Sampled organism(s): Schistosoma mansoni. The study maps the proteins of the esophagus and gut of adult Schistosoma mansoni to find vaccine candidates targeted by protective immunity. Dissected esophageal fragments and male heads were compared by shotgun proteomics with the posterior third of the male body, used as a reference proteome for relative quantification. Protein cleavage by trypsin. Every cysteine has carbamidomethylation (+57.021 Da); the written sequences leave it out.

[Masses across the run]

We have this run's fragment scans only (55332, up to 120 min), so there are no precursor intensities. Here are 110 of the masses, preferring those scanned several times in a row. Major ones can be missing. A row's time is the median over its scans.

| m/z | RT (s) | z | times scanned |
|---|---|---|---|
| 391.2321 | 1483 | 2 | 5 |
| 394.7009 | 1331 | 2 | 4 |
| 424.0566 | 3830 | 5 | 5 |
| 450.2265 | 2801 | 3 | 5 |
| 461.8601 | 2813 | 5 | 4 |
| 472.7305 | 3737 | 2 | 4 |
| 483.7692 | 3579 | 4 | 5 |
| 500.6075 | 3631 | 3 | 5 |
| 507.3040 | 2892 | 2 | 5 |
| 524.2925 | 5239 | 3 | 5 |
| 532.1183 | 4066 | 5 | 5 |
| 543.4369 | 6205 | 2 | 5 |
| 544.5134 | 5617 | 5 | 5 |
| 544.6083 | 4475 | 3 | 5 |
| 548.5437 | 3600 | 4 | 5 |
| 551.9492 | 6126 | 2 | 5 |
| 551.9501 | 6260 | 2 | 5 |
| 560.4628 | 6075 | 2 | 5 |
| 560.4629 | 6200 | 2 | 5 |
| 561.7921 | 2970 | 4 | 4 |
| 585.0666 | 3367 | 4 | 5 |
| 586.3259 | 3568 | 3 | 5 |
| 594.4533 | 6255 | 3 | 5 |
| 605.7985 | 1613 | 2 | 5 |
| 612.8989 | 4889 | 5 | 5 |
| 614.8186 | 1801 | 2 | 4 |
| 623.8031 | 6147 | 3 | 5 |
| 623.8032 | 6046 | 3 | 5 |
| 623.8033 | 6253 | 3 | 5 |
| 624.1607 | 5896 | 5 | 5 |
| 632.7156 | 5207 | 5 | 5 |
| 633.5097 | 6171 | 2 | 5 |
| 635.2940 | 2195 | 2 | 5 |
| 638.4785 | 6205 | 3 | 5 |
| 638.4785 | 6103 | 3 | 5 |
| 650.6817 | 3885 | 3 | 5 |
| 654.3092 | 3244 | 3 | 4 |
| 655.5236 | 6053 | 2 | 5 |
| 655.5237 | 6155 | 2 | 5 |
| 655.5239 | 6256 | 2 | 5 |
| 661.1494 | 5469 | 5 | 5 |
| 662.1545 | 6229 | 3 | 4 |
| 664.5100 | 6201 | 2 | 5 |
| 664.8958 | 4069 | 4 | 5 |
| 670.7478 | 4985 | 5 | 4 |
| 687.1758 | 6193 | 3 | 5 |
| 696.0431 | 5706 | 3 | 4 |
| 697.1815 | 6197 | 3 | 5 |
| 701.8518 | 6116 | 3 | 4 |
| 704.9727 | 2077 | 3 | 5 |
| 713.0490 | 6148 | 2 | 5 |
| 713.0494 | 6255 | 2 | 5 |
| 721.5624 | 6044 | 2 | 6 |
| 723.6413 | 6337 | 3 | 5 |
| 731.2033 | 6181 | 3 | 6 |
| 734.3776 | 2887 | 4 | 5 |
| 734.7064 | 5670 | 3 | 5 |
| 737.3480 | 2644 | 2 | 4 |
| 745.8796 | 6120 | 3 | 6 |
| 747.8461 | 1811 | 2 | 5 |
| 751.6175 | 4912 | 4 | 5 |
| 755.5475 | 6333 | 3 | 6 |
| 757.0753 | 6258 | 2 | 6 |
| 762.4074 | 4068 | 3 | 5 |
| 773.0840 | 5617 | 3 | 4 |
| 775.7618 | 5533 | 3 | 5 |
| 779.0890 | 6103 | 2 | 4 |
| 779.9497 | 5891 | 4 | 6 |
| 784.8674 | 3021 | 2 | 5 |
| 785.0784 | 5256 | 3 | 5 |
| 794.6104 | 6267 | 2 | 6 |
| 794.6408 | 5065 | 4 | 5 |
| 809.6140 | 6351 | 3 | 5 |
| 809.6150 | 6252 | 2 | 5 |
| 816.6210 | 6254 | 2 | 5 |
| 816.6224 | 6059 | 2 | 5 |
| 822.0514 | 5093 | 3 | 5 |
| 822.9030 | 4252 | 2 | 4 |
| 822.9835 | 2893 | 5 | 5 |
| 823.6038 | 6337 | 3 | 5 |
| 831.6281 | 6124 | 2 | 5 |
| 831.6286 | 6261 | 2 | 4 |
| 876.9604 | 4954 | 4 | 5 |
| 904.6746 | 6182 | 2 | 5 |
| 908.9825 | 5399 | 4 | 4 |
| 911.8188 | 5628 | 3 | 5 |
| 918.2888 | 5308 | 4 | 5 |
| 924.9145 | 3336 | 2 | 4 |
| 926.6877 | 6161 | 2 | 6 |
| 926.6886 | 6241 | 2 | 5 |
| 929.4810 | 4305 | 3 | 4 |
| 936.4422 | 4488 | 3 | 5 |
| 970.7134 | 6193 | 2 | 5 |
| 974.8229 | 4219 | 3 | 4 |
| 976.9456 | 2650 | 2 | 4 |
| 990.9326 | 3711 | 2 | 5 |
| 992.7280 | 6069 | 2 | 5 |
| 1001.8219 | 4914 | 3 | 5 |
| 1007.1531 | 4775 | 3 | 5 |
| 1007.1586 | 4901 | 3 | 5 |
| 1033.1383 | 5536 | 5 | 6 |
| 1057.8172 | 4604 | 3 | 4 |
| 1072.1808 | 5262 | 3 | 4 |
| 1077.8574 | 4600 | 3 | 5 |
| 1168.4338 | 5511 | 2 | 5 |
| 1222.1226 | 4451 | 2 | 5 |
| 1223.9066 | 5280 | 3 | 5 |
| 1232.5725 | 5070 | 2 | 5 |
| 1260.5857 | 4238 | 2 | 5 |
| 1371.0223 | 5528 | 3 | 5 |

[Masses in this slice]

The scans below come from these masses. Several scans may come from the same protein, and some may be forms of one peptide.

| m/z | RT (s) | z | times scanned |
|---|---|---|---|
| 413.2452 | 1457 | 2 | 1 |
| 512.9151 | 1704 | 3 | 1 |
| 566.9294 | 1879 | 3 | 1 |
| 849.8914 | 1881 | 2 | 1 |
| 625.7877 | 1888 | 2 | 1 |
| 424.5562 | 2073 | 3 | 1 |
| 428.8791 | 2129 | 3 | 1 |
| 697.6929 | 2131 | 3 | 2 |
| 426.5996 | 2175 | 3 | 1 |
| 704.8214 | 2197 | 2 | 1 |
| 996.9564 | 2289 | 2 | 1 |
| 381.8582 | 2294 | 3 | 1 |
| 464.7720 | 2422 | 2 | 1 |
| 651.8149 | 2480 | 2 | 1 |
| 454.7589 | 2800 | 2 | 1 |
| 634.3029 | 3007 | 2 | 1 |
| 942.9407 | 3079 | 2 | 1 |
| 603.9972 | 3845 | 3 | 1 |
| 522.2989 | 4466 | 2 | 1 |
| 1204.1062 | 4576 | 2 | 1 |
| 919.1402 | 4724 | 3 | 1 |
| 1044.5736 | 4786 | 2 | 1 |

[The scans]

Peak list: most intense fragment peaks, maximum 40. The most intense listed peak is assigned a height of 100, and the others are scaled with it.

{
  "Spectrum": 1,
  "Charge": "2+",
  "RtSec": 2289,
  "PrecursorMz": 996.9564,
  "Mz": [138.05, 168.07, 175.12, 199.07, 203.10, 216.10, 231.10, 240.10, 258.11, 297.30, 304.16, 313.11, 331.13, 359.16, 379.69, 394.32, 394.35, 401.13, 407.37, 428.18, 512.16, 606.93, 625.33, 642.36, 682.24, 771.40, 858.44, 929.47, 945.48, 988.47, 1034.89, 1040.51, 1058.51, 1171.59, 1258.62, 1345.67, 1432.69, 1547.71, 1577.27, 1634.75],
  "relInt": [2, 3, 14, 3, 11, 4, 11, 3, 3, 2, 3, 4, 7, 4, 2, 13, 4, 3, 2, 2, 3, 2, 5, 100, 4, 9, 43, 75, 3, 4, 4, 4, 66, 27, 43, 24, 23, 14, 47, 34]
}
Fragment assignments: 175.12 -> y1; 304.16 -> y2; 642.36 -> y5; 771.40 -> y6; 858.44 -> y7; 929.47 -> y8; 1058.51 -> y9; 1171.59 -> y10; 1258.62 -> y11; 1345.67 -> y12; 1432.69 -> y13; 1547.71 -> y14; 1634.75 -> y15; 231.10 -> b2; 359.16 -> b3; 625.33 -> y5-NH3; 1040.51 -> y9-H2O; 428.18 -> b4-H2O; 203.10 -> a2; 216.10 -> int. QS; 240.10 -> int. EQ-H2O; 258.11 -> int. EQ; 313.11 -> int. QSD-H2O; 331.13 -> int. QSD
Top candidate: TEQSDSSSLEASEPQLER
Estimated probability: 0.99

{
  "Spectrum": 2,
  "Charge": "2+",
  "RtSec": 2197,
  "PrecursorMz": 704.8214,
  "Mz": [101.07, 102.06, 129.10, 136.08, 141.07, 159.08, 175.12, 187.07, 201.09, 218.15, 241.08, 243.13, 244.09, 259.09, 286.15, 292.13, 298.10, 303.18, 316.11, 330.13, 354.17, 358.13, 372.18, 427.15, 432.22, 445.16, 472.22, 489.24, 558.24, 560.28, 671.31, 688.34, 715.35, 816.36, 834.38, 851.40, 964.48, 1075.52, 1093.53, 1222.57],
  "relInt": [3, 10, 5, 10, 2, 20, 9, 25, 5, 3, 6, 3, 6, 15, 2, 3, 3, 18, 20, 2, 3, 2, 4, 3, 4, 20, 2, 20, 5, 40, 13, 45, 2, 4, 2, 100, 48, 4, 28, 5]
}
Fragment assignments: 175.12 -> y1; 303.18 -> y2; 432.22 -> y3; 489.24 -> y4; 560.28 -> y5; 688.34 -> y6; 851.40 -> y7; 964.48 -> y8; 1093.53 -> y9; 1222.57 -> y10; 187.07 -> b2; 316.11 -> b3; 445.16 -> b4; 558.24 -> b5; 286.15 -> y2-NH3; 472.22 -> y4-NH3; 671.31 -> y6-NH3; 834.38 -> y7-NH3; 1075.52 -> y9-H2O; 298.10 -> b3-H2O; 427.15 -> b4-H2O; 159.08 -> a2; 201.09 -> int. AE; 241.08 -> int. EE-H2O; 243.13 -> int. EL; 259.09 -> int. EE; 292.13 -> int. YQ; 330.13 -> int. AEE; 354.17 -> int. EEL-H2O; 372.18 -> int. EEL; 101.07 -> imm Q; 102.06 -> imm E; 136.08 -> imm Y
Top candidate: DAEELYQAGEQR
Estimated probability: 0.99

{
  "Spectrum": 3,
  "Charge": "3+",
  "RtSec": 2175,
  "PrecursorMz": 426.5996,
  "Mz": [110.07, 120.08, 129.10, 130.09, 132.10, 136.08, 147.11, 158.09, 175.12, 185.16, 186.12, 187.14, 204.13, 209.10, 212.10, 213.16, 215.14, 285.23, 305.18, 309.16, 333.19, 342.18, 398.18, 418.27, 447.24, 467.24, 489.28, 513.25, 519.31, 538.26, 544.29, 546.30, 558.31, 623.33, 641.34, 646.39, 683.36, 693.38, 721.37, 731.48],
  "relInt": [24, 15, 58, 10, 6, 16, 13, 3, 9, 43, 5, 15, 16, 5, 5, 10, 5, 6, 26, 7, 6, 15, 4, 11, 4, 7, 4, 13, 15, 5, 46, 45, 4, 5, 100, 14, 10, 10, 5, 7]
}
Fragment assignments: 147.11 -> y1; 204.13 -> y2; 305.18 -> y3; 418.27 -> y4; 519.31 -> y5; 646.39 -> b5; 129.10 -> y1-H2O; 130.09 -> y1-NH3; 186.12 -> y2-H2O; 120.08 -> imm F
Top candidate: IKKEFLTLTGK
Estimated probability: 0.99

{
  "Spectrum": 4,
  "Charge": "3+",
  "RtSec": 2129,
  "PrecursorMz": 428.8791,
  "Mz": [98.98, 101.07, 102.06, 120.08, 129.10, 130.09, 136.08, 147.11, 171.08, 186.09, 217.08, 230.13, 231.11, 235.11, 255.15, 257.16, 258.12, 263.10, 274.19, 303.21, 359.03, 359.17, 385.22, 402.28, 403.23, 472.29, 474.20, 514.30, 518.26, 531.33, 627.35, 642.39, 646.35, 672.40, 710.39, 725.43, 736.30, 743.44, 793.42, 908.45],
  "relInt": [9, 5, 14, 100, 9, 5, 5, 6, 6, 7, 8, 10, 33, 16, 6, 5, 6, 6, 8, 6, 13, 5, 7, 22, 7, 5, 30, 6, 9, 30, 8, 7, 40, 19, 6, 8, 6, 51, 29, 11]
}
Fragment assignments: 147.11 -> y1; 303.21 -> y2; 402.28 -> y3; 531.33 -> y4; 646.35 -> y5; 793.42 -> y6; 908.45 -> y7; 129.10 -> y1-H2O; 130.09 -> y1-NH3; 514.30 -> y4-NH3; 257.16 -> y4-H2O^2+; 258.12 -> b2-H2O; 359.17 -> b3-H2O; 474.20 -> b4-H2O; 736.30 -> b6-H2O; 101.07 -> a1; 217.08 -> int. TD; 235.11 -> int. DF-CO; 263.10 -> int. DF; 385.22 -> int. EVR; 102.06 -> imm E; 120.08 -> imm F
Top candidate: QFTDFDEVRK
Estimated probability: 0.99

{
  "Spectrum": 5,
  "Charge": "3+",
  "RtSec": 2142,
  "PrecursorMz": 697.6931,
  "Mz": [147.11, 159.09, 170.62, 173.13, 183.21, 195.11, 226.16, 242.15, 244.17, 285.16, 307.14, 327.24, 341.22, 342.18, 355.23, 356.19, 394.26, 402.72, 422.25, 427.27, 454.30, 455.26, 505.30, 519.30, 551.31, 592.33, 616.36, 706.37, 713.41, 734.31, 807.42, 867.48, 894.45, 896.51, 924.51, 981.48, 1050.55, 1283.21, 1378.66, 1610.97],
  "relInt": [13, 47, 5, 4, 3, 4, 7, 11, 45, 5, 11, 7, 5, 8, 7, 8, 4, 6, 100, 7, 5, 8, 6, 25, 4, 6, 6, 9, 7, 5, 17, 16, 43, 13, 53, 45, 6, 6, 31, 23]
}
Fragment assignments: 147.11 -> y1; 505.30 -> y5; 592.33 -> y6; 706.37 -> y7; 807.42 -> y8; 894.45 -> y9; 981.48 -> y10; 1378.66 -> y14; 422.25 -> b4; 519.30 -> b5; 616.36 -> b6; 713.41 -> b7; 867.48 -> b9; 924.51 -> b10; 394.26 -> a4; 896.51 -> a10; 195.11 -> int. PP; 159.09 -> imm W
Top candidate: RPPAPPPPGGWSSTNSTGSIK
Estimated probability: 0.99

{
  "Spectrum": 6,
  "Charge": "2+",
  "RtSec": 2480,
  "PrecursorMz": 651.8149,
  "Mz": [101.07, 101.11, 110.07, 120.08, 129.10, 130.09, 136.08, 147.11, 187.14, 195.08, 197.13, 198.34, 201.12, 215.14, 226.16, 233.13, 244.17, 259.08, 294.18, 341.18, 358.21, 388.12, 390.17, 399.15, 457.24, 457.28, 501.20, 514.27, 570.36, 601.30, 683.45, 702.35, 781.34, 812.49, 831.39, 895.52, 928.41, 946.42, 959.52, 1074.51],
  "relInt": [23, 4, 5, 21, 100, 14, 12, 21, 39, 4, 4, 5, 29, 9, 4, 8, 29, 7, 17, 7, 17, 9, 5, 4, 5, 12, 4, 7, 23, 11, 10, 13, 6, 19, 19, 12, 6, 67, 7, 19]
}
Fragment assignments: 147.11 -> y1; 294.18 -> y2; 457.24 -> y3; 514.27 -> y4; 601.30 -> y5; 702.35 -> y6; 831.39 -> y7; 946.42 -> y8; 1074.51 -> y9; 129.10 -> y1-H2O; 130.09 -> y1-NH3; 928.41 -> y8-H2O; 201.12 -> a2; 101.11 -> imm K; 120.08 -> imm F; 136.08 -> imm Y
Top candidate: DLKDETSGYFK
Estimated probability: 0.99
Probable second peptide in the scan: TLQM[+15.9949]EIIVNPK (2+), giving 215.14 -> b2; 244.17 -> y2; 358.21 -> y3; 457.28 -> y4; 570.36 -> y5; 683.45 -> y6; 812.49 -> y7; 959.52 -> y8

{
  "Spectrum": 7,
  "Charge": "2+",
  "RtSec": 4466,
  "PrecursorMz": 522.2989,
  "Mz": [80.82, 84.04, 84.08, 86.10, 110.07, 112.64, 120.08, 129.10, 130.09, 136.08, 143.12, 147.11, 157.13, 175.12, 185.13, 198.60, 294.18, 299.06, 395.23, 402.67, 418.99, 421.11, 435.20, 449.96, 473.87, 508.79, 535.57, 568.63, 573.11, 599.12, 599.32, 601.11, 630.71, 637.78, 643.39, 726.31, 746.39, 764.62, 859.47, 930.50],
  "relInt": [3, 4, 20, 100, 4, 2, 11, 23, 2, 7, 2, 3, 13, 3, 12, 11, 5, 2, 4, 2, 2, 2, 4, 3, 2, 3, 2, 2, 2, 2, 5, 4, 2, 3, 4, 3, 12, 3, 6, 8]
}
Fragment assignments: 147.11 -> y1; 294.18 -> y2; 395.23 -> y3; 599.32 -> y5; 746.39 -> y6; 859.47 -> y7; 930.50 -> y8; 185.13 -> b2; 129.10 -> y1-H2O; 130.09 -> y1-NH3; 157.13 -> a2; 84.08 -> imm K-NH3; 86.10 -> imm L/I; 120.08 -> imm F
Top candidate: IAIFGFTFK
Estimated probability: 0.99

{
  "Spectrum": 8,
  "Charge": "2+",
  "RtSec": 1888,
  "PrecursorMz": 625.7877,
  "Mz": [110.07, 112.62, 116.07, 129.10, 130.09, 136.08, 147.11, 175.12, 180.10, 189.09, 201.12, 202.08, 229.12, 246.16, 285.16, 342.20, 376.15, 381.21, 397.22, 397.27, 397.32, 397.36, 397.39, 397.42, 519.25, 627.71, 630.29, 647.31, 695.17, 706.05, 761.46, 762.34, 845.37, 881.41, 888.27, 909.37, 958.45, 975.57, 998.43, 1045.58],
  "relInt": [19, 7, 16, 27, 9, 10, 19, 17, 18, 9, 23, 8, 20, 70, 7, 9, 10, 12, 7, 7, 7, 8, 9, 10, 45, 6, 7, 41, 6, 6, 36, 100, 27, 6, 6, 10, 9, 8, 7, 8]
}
Fragment assignments: 175.12 -> y1; 246.16 -> y2; 519.25 -> y5; 647.31 -> y6; 762.34 -> y7; 909.37 -> y8; 229.12 -> b2; 342.20 -> b3; 630.29 -> y6-NH3; 845.37 -> y8-CH4SO; 958.45 -> y9-CH4SO; 201.12 -> a2; 376.15 -> int. DLM[+15.9949]
Top candidate: LDLM[+15.9949]DQGTDAR
Estimated probability: 0.99

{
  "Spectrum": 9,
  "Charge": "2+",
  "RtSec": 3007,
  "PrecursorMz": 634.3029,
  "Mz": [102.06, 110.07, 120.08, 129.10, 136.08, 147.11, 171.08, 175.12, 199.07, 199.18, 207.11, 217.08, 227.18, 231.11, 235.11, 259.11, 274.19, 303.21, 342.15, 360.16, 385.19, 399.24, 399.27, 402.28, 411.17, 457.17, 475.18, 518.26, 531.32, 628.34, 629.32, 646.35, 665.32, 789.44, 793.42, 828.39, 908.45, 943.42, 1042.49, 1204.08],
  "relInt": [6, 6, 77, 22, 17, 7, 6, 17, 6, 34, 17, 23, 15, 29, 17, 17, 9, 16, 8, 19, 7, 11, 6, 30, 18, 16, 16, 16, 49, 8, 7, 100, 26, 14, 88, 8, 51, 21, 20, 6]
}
Against scan 4, this peptide measures about 17.02 Da lighter. Recurring here: that scan's y1, y2, y3, y4, y5, y6 and y7.
Fragment assignments: 147.11 -> y1; 303.21 -> y2; 402.28 -> y3; 531.32 -> y4; 646.35 -> y5; 793.42 -> y6; 908.45 -> y7; 259.11 -> b2; 360.16 -> b3; 475.18 -> b4; 129.10 -> y1-H2O; 628.34 -> y5-H2O; 629.32 -> y5-NH3; 342.15 -> b3-H2O; 457.17 -> b4-H2O; 231.11 -> a2; 199.07 -> int. TD-H2O; 217.08 -> int. TD; 102.06 -> imm E; 120.08 -> imm F
Top candidate: [-17.0265]-QFTDFDEVRK
Estimated probability: 0.99

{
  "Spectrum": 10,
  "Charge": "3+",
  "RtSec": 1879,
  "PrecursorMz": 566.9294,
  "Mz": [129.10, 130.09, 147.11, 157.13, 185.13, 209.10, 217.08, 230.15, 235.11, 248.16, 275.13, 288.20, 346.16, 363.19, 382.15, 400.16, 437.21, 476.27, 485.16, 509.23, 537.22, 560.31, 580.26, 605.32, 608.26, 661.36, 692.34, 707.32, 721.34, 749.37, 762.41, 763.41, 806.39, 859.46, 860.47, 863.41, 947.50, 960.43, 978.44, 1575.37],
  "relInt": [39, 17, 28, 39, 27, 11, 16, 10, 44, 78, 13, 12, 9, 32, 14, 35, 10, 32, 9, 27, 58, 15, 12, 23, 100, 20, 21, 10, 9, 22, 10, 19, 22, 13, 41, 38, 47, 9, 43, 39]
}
Fragment assignments: 147.11 -> y1; 248.16 -> y2; 363.19 -> y3; 476.27 -> y4; 605.32 -> y5; 692.34 -> y6; 749.37 -> y7; 806.39 -> y8; 863.41 -> y9; 978.44 -> y10; 400.16 -> b3; 537.22 -> b4; 608.26 -> b5; 721.34 -> b6; 129.10 -> y1-H2O; 130.09 -> y1-NH3; 230.15 -> y2-H2O; 346.16 -> y3-NH3; 960.43 -> y10-H2O; 382.15 -> b3-H2O; 235.11 -> a2; 509.23 -> a4; 580.26 -> a5; 157.13 -> int. AI-CO; 185.13 -> int. AI; 209.10 -> int. HA; 217.08 -> int. SE; 275.13 -> int. HH; 437.21 -> int. HAID
Top candidate: DFHHAIDGGGSEIDTK
Estimated probability: 0.99

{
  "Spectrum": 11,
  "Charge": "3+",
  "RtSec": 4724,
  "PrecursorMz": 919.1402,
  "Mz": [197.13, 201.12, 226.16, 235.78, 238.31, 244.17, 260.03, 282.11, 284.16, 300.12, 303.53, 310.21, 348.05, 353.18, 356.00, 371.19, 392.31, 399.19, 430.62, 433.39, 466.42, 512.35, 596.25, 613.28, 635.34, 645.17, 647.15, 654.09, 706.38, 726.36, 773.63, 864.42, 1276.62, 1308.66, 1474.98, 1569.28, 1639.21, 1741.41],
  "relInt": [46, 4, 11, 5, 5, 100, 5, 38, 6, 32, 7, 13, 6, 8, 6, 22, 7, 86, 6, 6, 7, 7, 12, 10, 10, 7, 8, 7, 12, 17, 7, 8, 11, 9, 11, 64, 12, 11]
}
Fragment assignments: 244.17 -> y2; 635.34 -> y5; 706.38 -> y6; 300.12 -> b3; 399.19 -> b4; 226.16 -> y2-H2O; 282.11 -> b3-H2O; 864.42 -> b8-H2O; 371.19 -> a4; 197.13 -> int. PV; 284.16 -> int. SPV; 310.21 -> int. PVI; 613.28 -> int. PLCNQ; 726.36 -> int. PLCNQL
Top candidate: DSPVIPLCNQLLQEQAELAIYDPK selected as M+1
Estimated probability: 0.85

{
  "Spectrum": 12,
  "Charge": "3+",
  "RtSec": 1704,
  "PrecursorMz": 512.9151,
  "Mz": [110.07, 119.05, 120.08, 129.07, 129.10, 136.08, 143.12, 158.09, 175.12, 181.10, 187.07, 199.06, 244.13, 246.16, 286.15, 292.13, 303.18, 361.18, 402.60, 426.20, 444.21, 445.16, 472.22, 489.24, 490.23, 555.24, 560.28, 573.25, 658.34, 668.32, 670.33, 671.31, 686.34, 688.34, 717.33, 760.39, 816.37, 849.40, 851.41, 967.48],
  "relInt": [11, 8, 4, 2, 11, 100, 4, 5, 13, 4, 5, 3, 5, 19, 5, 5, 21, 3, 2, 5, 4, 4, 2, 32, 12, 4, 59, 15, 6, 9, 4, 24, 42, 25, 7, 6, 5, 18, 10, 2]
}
Against scan 2, this peptide measures about 128.10 Da heavier. Shared peaks include that scan's y1, y2, y4, y5, y6 and y7. Moved by the same mass: scan 2's b3 to 444.21 (b4 here), b4 to 573.25 (b5 here), b5 to 686.34 (b6 here).
Fragment assignments: 175.12 -> y1; 303.18 -> y2; 489.24 -> y4; 560.28 -> y5; 688.34 -> y6; 851.41 -> y7; 244.13 -> b2; 444.21 -> b4; 573.25 -> b5; 686.34 -> b6; 849.40 -> b7; 158.09 -> y1-NH3; 286.15 -> y2-NH3; 472.22 -> y4-NH3; 670.33 -> y6-H2O; 671.31 -> y6-NH3; 555.24 -> b5-H2O; 668.32 -> b6-H2O; 658.34 -> a6; 129.07 -> int. AG; 187.07 -> int. DA; 292.13 -> int. YQ; 445.16 -> int. DAEE; 136.08 -> imm Y
Top candidate: KDAEELYQAGEQR
Estimated probability: 0.99

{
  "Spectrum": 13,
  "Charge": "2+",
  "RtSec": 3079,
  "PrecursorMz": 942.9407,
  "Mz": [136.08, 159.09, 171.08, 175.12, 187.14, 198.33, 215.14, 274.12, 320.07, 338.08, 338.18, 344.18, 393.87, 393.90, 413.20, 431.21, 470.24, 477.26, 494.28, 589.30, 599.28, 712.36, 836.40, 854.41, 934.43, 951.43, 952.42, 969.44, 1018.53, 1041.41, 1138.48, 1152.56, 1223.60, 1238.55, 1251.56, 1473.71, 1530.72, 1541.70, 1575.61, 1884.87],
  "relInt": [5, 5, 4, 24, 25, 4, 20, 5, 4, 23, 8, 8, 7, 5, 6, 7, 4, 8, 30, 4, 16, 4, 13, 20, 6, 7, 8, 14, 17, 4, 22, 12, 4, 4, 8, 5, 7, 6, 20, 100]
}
Fragment assignments: 175.12 -> y1; 494.28 -> y3; 854.41 -> y7; 969.44 -> y8; 1541.70 -> y13; 215.14 -> b2; 344.18 -> b3; 431.21 -> b4; 477.26 -> y3-NH3; 836.40 -> y7-H2O; 951.43 -> y8-H2O; 952.42 -> y8-NH3; 1138.48 -> y10-NH3; 1251.56 -> y11-NH3; 413.20 -> b4-H2O; 599.28 -> b5-H2O; 712.36 -> b6-H2O; 187.14 -> a2; 934.43 -> p-NH3^2+; 1884.87 -> p; 274.12 -> int. SW; 136.08 -> imm Y; 159.09 -> imm W
Top candidate: TLESWIADDTSGDYRR
Estimated probability: 0.90

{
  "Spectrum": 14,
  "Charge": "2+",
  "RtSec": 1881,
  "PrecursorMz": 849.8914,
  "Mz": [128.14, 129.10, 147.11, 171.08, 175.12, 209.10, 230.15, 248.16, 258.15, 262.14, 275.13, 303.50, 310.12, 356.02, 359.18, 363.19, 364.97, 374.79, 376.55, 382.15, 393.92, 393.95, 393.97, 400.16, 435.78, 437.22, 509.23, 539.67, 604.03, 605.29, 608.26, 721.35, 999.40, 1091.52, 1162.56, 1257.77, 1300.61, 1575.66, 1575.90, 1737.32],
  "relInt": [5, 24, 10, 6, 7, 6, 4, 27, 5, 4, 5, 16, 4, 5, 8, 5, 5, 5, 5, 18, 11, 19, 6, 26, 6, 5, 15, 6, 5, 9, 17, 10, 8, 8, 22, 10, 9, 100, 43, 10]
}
The same neutral mass as scan 10, at another charge and at about the same time. Shared peaks include that scan's b3, b5, b6, y1, y2 and y3.
Fragment assignments: 147.11 -> y1; 248.16 -> y2; 363.19 -> y3; 1091.52 -> y11; 1162.56 -> y12; 400.16 -> b3; 608.26 -> b5; 721.35 -> b6; 129.10 -> y1-H2O; 230.15 -> y2-H2O; 382.15 -> b3-H2O; 437.22 -> int. HAID
Top candidate: DFHHAIDGGGSEIDTK
Estimated probability: 0.90

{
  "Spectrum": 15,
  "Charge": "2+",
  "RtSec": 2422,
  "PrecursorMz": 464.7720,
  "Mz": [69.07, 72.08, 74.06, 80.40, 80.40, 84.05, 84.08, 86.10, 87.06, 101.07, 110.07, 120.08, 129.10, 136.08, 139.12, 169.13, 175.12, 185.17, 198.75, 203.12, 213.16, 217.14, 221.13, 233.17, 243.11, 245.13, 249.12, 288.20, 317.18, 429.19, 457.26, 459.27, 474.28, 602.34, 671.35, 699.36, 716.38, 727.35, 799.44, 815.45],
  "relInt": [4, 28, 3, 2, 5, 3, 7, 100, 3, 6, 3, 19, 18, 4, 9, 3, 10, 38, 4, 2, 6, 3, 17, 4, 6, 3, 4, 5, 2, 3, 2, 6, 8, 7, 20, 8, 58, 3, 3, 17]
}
Fragment assignments: 175.12 -> y1; 288.20 -> y2; 474.28 -> y3; 602.34 -> y4; 716.38 -> y5; 815.45 -> y6; 213.16 -> b2; 457.26 -> y3-NH3; 699.36 -> y5-NH3; 185.17 -> a2; 243.11 -> int. NQ; 429.19 -> int. NQW; 72.08 -> imm V; 84.05 -> imm Q-NH3; 86.10 -> imm L/I; 87.06 -> imm N; 101.07 -> imm Q
Top candidate: IVNQWIR
Estimated probability: 0.99

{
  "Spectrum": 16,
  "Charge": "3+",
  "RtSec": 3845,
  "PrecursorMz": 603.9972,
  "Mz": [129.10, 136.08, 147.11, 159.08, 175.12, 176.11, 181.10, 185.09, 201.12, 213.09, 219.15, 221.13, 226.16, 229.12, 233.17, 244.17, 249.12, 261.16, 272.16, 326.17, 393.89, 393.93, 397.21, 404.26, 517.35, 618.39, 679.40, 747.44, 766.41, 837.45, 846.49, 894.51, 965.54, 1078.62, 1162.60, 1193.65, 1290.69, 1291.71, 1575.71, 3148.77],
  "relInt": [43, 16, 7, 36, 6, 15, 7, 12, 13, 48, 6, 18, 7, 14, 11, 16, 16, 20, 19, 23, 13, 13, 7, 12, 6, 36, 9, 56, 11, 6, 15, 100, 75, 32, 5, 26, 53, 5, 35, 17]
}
Fragment assignments: 147.11 -> y1; 404.26 -> y3; 517.35 -> y4; 618.39 -> y5; 747.44 -> y6; 894.51 -> y7; 965.54 -> y8; 1078.62 -> y9; 1193.65 -> y10; 1290.69 -> y11; 159.08 -> b2; 272.16 -> b3; 129.10 -> y1-H2O; 244.17 -> a3; 185.09 -> int. PD-CO; 201.12 -> int. DL-CO; 213.09 -> int. PD; 221.13 -> int. FT-CO; 229.12 -> int. DL; 233.17 -> int. LF-CO; 249.12 -> int. FT; 261.16 -> int. LF; 326.17 -> int. PDL; 397.21 -> int. PDLA
Top candidate: TGLFTPDLAFETITRK
Estimated probability: 0.99

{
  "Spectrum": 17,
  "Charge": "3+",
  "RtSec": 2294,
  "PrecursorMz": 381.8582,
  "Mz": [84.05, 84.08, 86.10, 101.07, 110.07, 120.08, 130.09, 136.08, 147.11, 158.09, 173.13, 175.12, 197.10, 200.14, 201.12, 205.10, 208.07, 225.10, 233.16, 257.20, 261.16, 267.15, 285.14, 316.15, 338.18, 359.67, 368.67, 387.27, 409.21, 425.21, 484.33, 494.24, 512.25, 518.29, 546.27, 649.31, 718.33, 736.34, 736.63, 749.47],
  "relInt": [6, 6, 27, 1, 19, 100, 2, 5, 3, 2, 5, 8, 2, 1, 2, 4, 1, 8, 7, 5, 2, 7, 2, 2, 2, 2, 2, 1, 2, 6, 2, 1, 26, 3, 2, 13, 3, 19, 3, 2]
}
Fragment assignments: 175.12 -> y1; 338.18 -> y2; 425.21 -> y3; 512.25 -> y4; 649.31 -> y5; 736.34 -> y6; 368.67 -> y6^2+; 158.09 -> y1-NH3; 494.24 -> y4-H2O; 316.15 -> y5-H2O^2+; 718.33 -> y6-H2O; 359.67 -> y6-H2O^2+; 267.15 -> a2; 173.13 -> int. LS-CO; 197.10 -> int. SH-CO; 201.12 -> int. LS; 225.10 -> int. SH; 233.16 -> int. FL-CO; 261.16 -> int. FL; 86.10 -> imm L/I; 110.07 -> imm H; 120.08 -> imm F; 136.08 -> imm Y
Top candidate: FFLSHSSYR
Estimated probability: 0.99

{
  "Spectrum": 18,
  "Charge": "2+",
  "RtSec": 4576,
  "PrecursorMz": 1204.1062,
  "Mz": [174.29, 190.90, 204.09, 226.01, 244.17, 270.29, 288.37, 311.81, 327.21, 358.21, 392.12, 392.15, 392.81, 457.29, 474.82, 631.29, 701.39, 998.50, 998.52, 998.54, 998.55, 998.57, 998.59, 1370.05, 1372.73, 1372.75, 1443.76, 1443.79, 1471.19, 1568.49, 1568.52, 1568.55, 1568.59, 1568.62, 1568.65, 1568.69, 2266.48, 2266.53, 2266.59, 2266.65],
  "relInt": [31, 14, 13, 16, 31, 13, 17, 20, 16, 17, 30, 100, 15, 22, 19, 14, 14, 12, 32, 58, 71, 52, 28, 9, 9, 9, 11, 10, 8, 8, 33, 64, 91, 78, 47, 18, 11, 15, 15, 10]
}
Fragment assignments: 244.17 -> y2; 358.21 -> y3; 701.39 -> y6; 998.55 -> y9; 1372.75 -> y12; 1443.79 -> y13
Top candidate: GSMVGAFQDAAFNLPISTLENPK
Estimated probability: 0.90

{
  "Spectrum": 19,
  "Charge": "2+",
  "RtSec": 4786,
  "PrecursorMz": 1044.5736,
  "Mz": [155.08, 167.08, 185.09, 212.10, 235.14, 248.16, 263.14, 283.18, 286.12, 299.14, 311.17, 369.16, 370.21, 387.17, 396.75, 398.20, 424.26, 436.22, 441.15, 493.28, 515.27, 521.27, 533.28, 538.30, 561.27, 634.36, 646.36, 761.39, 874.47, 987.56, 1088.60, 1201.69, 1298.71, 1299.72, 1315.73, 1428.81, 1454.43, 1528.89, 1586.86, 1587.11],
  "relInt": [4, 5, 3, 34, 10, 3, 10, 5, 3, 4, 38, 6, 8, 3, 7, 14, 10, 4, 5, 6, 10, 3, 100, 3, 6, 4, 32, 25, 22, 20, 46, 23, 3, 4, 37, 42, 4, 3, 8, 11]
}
Fragment assignments: 248.16 -> y2; 436.22 -> y4; 533.28 -> y5; 646.36 -> y6; 761.39 -> y7; 874.47 -> y8; 987.56 -> y9; 1088.60 -> y10; 1201.69 -> y11; 1315.73 -> y12; 1428.81 -> y13; 263.14 -> b2; 561.27 -> b5; 515.27 -> y5-H2O; 1298.71 -> y12-NH3; 235.14 -> a2; 155.08 -> int. PG; 167.08 -> int. SP-H2O; 185.09 -> int. SP; 212.10 -> int. PN; 286.12 -> int. PGM; 299.14 -> int. SPN; 311.17 -> int. PNV; 387.17 -> int. PGMT; 398.20 -> int. SPNV; 424.26 -> int. PNVL; 538.30 -> int. PNVLN
Top candidate: VYSPNVLNLTLIDLPGMTK
Estimated probability: 0.99

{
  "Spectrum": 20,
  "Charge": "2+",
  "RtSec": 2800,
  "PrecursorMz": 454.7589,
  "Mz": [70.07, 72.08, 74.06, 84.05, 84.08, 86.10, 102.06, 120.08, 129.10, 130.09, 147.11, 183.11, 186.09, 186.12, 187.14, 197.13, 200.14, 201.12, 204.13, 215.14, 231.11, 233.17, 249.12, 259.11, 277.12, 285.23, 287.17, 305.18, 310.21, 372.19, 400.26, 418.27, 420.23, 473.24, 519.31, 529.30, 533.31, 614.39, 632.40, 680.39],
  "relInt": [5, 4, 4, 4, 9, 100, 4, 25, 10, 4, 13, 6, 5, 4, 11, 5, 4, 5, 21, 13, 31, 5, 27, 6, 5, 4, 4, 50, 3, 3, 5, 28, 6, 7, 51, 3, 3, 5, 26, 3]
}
Relative to scan 3, the neutral mass is about 369.27 Da lighter. Shared peaks include that scan's y1, y2, y3, y4 and y5. Moved by the same mass: scan 3's b5 to 277.12 (b2 here).
Fragment assignments: 147.11 -> y1; 204.13 -> y2; 305.18 -> y3; 418.27 -> y4; 519.31 -> y5; 632.40 -> y6; 277.12 -> b2; 129.10 -> y1-H2O; 130.09 -> y1-NH3; 186.12 -> y2-H2O; 287.17 -> y3-H2O; 400.26 -> y4-H2O; 201.12 -> y4-NH3^2+; 614.39 -> y6-H2O; 259.11 -> b2-H2O; 372.19 -> b3-H2O; 473.24 -> b4-H2O; 102.06 -> a1; 249.12 -> a2; 187.14 -> int. LT-CO; 197.13 -> int. LT-H2O; 215.14 -> int. LT; 74.06 -> imm T; 84.05 -> imm E-H2O; 84.08 -> imm K-NH3; 86.10 -> imm L/I; 120.08 -> imm F
Top candidate: EFLTLTGK
Estimated probability: 0.99

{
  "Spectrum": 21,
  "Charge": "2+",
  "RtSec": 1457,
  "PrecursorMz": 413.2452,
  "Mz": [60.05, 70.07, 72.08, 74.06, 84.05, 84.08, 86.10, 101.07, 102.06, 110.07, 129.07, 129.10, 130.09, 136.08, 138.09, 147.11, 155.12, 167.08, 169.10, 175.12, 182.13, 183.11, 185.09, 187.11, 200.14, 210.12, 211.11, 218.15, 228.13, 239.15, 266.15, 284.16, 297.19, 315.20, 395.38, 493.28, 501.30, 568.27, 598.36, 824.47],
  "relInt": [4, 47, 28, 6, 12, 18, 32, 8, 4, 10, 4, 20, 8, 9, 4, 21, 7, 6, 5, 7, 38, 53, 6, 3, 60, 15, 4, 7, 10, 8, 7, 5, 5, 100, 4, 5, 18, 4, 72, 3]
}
Fragment assignments: 147.11 -> y1; 218.15 -> y2; 315.20 -> y3; 501.30 -> y5; 598.36 -> y6; 228.13 -> b2; 129.10 -> y1-H2O; 130.09 -> y1-NH3; 210.12 -> b2-H2O; 211.11 -> b2-NH3; 493.28 -> b5-H2O; 101.07 -> a1; 200.14 -> a2; 297.19 -> a3; 167.08 -> int. PS-H2O; 169.10 -> int. PA; 185.09 -> int. PS; 187.11 -> int. SV; 266.15 -> int. VPS-H2O; 284.16 -> int. VPS; 60.05 -> imm S; 70.07 -> imm P; 72.08 -> imm V; 84.05 -> imm Q-NH3; 84.08 -> imm K-NH3
Top candidate: QVPSVPAK
Estimated probability: 0.99

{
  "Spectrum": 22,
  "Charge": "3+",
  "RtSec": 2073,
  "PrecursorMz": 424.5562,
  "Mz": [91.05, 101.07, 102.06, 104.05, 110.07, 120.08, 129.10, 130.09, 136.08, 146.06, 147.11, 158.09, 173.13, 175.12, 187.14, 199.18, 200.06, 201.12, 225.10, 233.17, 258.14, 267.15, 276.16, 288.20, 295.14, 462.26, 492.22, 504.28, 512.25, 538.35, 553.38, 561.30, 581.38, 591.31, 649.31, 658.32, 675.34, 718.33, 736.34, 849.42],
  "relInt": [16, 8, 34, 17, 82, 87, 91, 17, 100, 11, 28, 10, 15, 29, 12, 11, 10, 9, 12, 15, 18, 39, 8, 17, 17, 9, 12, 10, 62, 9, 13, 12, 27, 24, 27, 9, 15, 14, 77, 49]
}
Against scan 17, this peptide measures about 128.09 Da heavier. The peaks in common include scan 17's y1, y4, y5 and y6.
Fragment assignments: 175.12 -> y1; 512.25 -> y4; 649.31 -> y5; 736.34 -> y6; 849.42 -> y7; 158.09 -> y1-NH3; 718.33 -> y6-H2O; 173.13 -> int. LS-CO; 201.12 -> int. LS; 225.10 -> int. SH; 267.15 -> int. FF-CO; 295.14 -> int. FF; 110.07 -> imm H; 120.08 -> imm F; 136.08 -> imm Y
Top candidate: KFFLSHSSYR
Estimated probability: 0.99

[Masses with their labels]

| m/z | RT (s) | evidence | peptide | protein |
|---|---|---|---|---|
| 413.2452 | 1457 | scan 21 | QVPSVPAK | dynamin GTPase (A0A3Q0KF72) |
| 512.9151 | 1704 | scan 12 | KDAEELYQAGEQR | Annexin (G4VI63) |
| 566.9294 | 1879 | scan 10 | DFHHAIDGGGSEIDTK | dynamin GTPase (A0A3Q0KF72) |
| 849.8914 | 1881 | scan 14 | DFHHAIDGGGSEIDTK | dynamin GTPase (A0A3Q0KF72) |
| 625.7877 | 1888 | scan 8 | LDLM[+15.9949]DQGTDAR | dynamin GTPase (A0A3Q0KF72) |
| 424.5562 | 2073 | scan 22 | KFFLSHSSYR | dynamin GTPase (A0A3Q0KF72) |
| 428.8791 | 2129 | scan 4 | QFTDFDEVRK | dynamin GTPase (A0A3Q0KF72) |
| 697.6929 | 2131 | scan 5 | RPPAPPPPGGWSSTNSTGSIK | dynamin GTPase (A0A3Q0KF72) |
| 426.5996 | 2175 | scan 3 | IKKEFLTLTGK | Annexin (G4VI63) |
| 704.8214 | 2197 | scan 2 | DAEELYQAGEQR | Annexin (G4VI63) |
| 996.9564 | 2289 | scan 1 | TEQSDSSSLEASEPQLER | dynamin GTPase (A0A3Q0KF72) |
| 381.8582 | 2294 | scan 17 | FFLSHSSYR | dynamin GTPase (A0A3Q0KF72) |
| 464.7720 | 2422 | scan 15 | IVNQWIR | dynamin GTPase (A0A3Q0KF72) |
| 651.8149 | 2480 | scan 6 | DLKDETSGYFK | Annexin (G4VI63) |
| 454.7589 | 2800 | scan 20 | EFLTLTGK | Annexin (G4VI63) |
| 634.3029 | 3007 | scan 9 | [-17.0265]-QFTDFDEVRK | dynamin GTPase (A0A3Q0KF72) |
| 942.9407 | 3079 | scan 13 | TLESWIADDTSGDYRR | Annexin (G4VI63) |
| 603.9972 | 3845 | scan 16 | TGLFTPDLAFETITRK | dynamin GTPase (A0A3Q0KF72) |
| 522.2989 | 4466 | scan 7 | IAIFGFTFK | UDP-glucose 6-dehydrogenase (G4VFD1) |
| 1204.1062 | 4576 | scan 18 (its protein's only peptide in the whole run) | GSMVGAFQDAAFNLPISTLENPK | Peptidyl-prolyl cis-trans isomerase (G4V8N4) (rests on one peptide) |
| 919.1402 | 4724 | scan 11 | DSPVIPLCNQLLQEQAELAIYDPK selected as M+1 | UDP-glucose 6-dehydrogenase (G4VFD1) |
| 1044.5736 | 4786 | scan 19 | VYSPNVLNLTLIDLPGMTK | dynamin GTPase (A0A3Q0KF72) |

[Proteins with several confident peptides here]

- Scans 1, 4, 5, 8, 9, 10, 14, 15, 16, 17, 19, 21 and 22: 11 peptides of dynamin GTPase (A0A3Q0KF72). These scans cover residues 91-100, 125-143, 208-218, 258-267, 340-355, 401-416, 460-466, 631-648, 781-801 and 807-814 of its 829 residues.
- Scans 2, 3, 6, 12, 13 and 20: 6 peptides of Annexin (G4VI63). These scans cover residues 309-319, 343-355 and 453-479 of its 487 residues.
- Scans 7 and 11: 2 peptides of UDP-glucose 6-dehydrogenase (G4VFD1). These scans cover residues 345-353 and 361-384 of its 486 residues.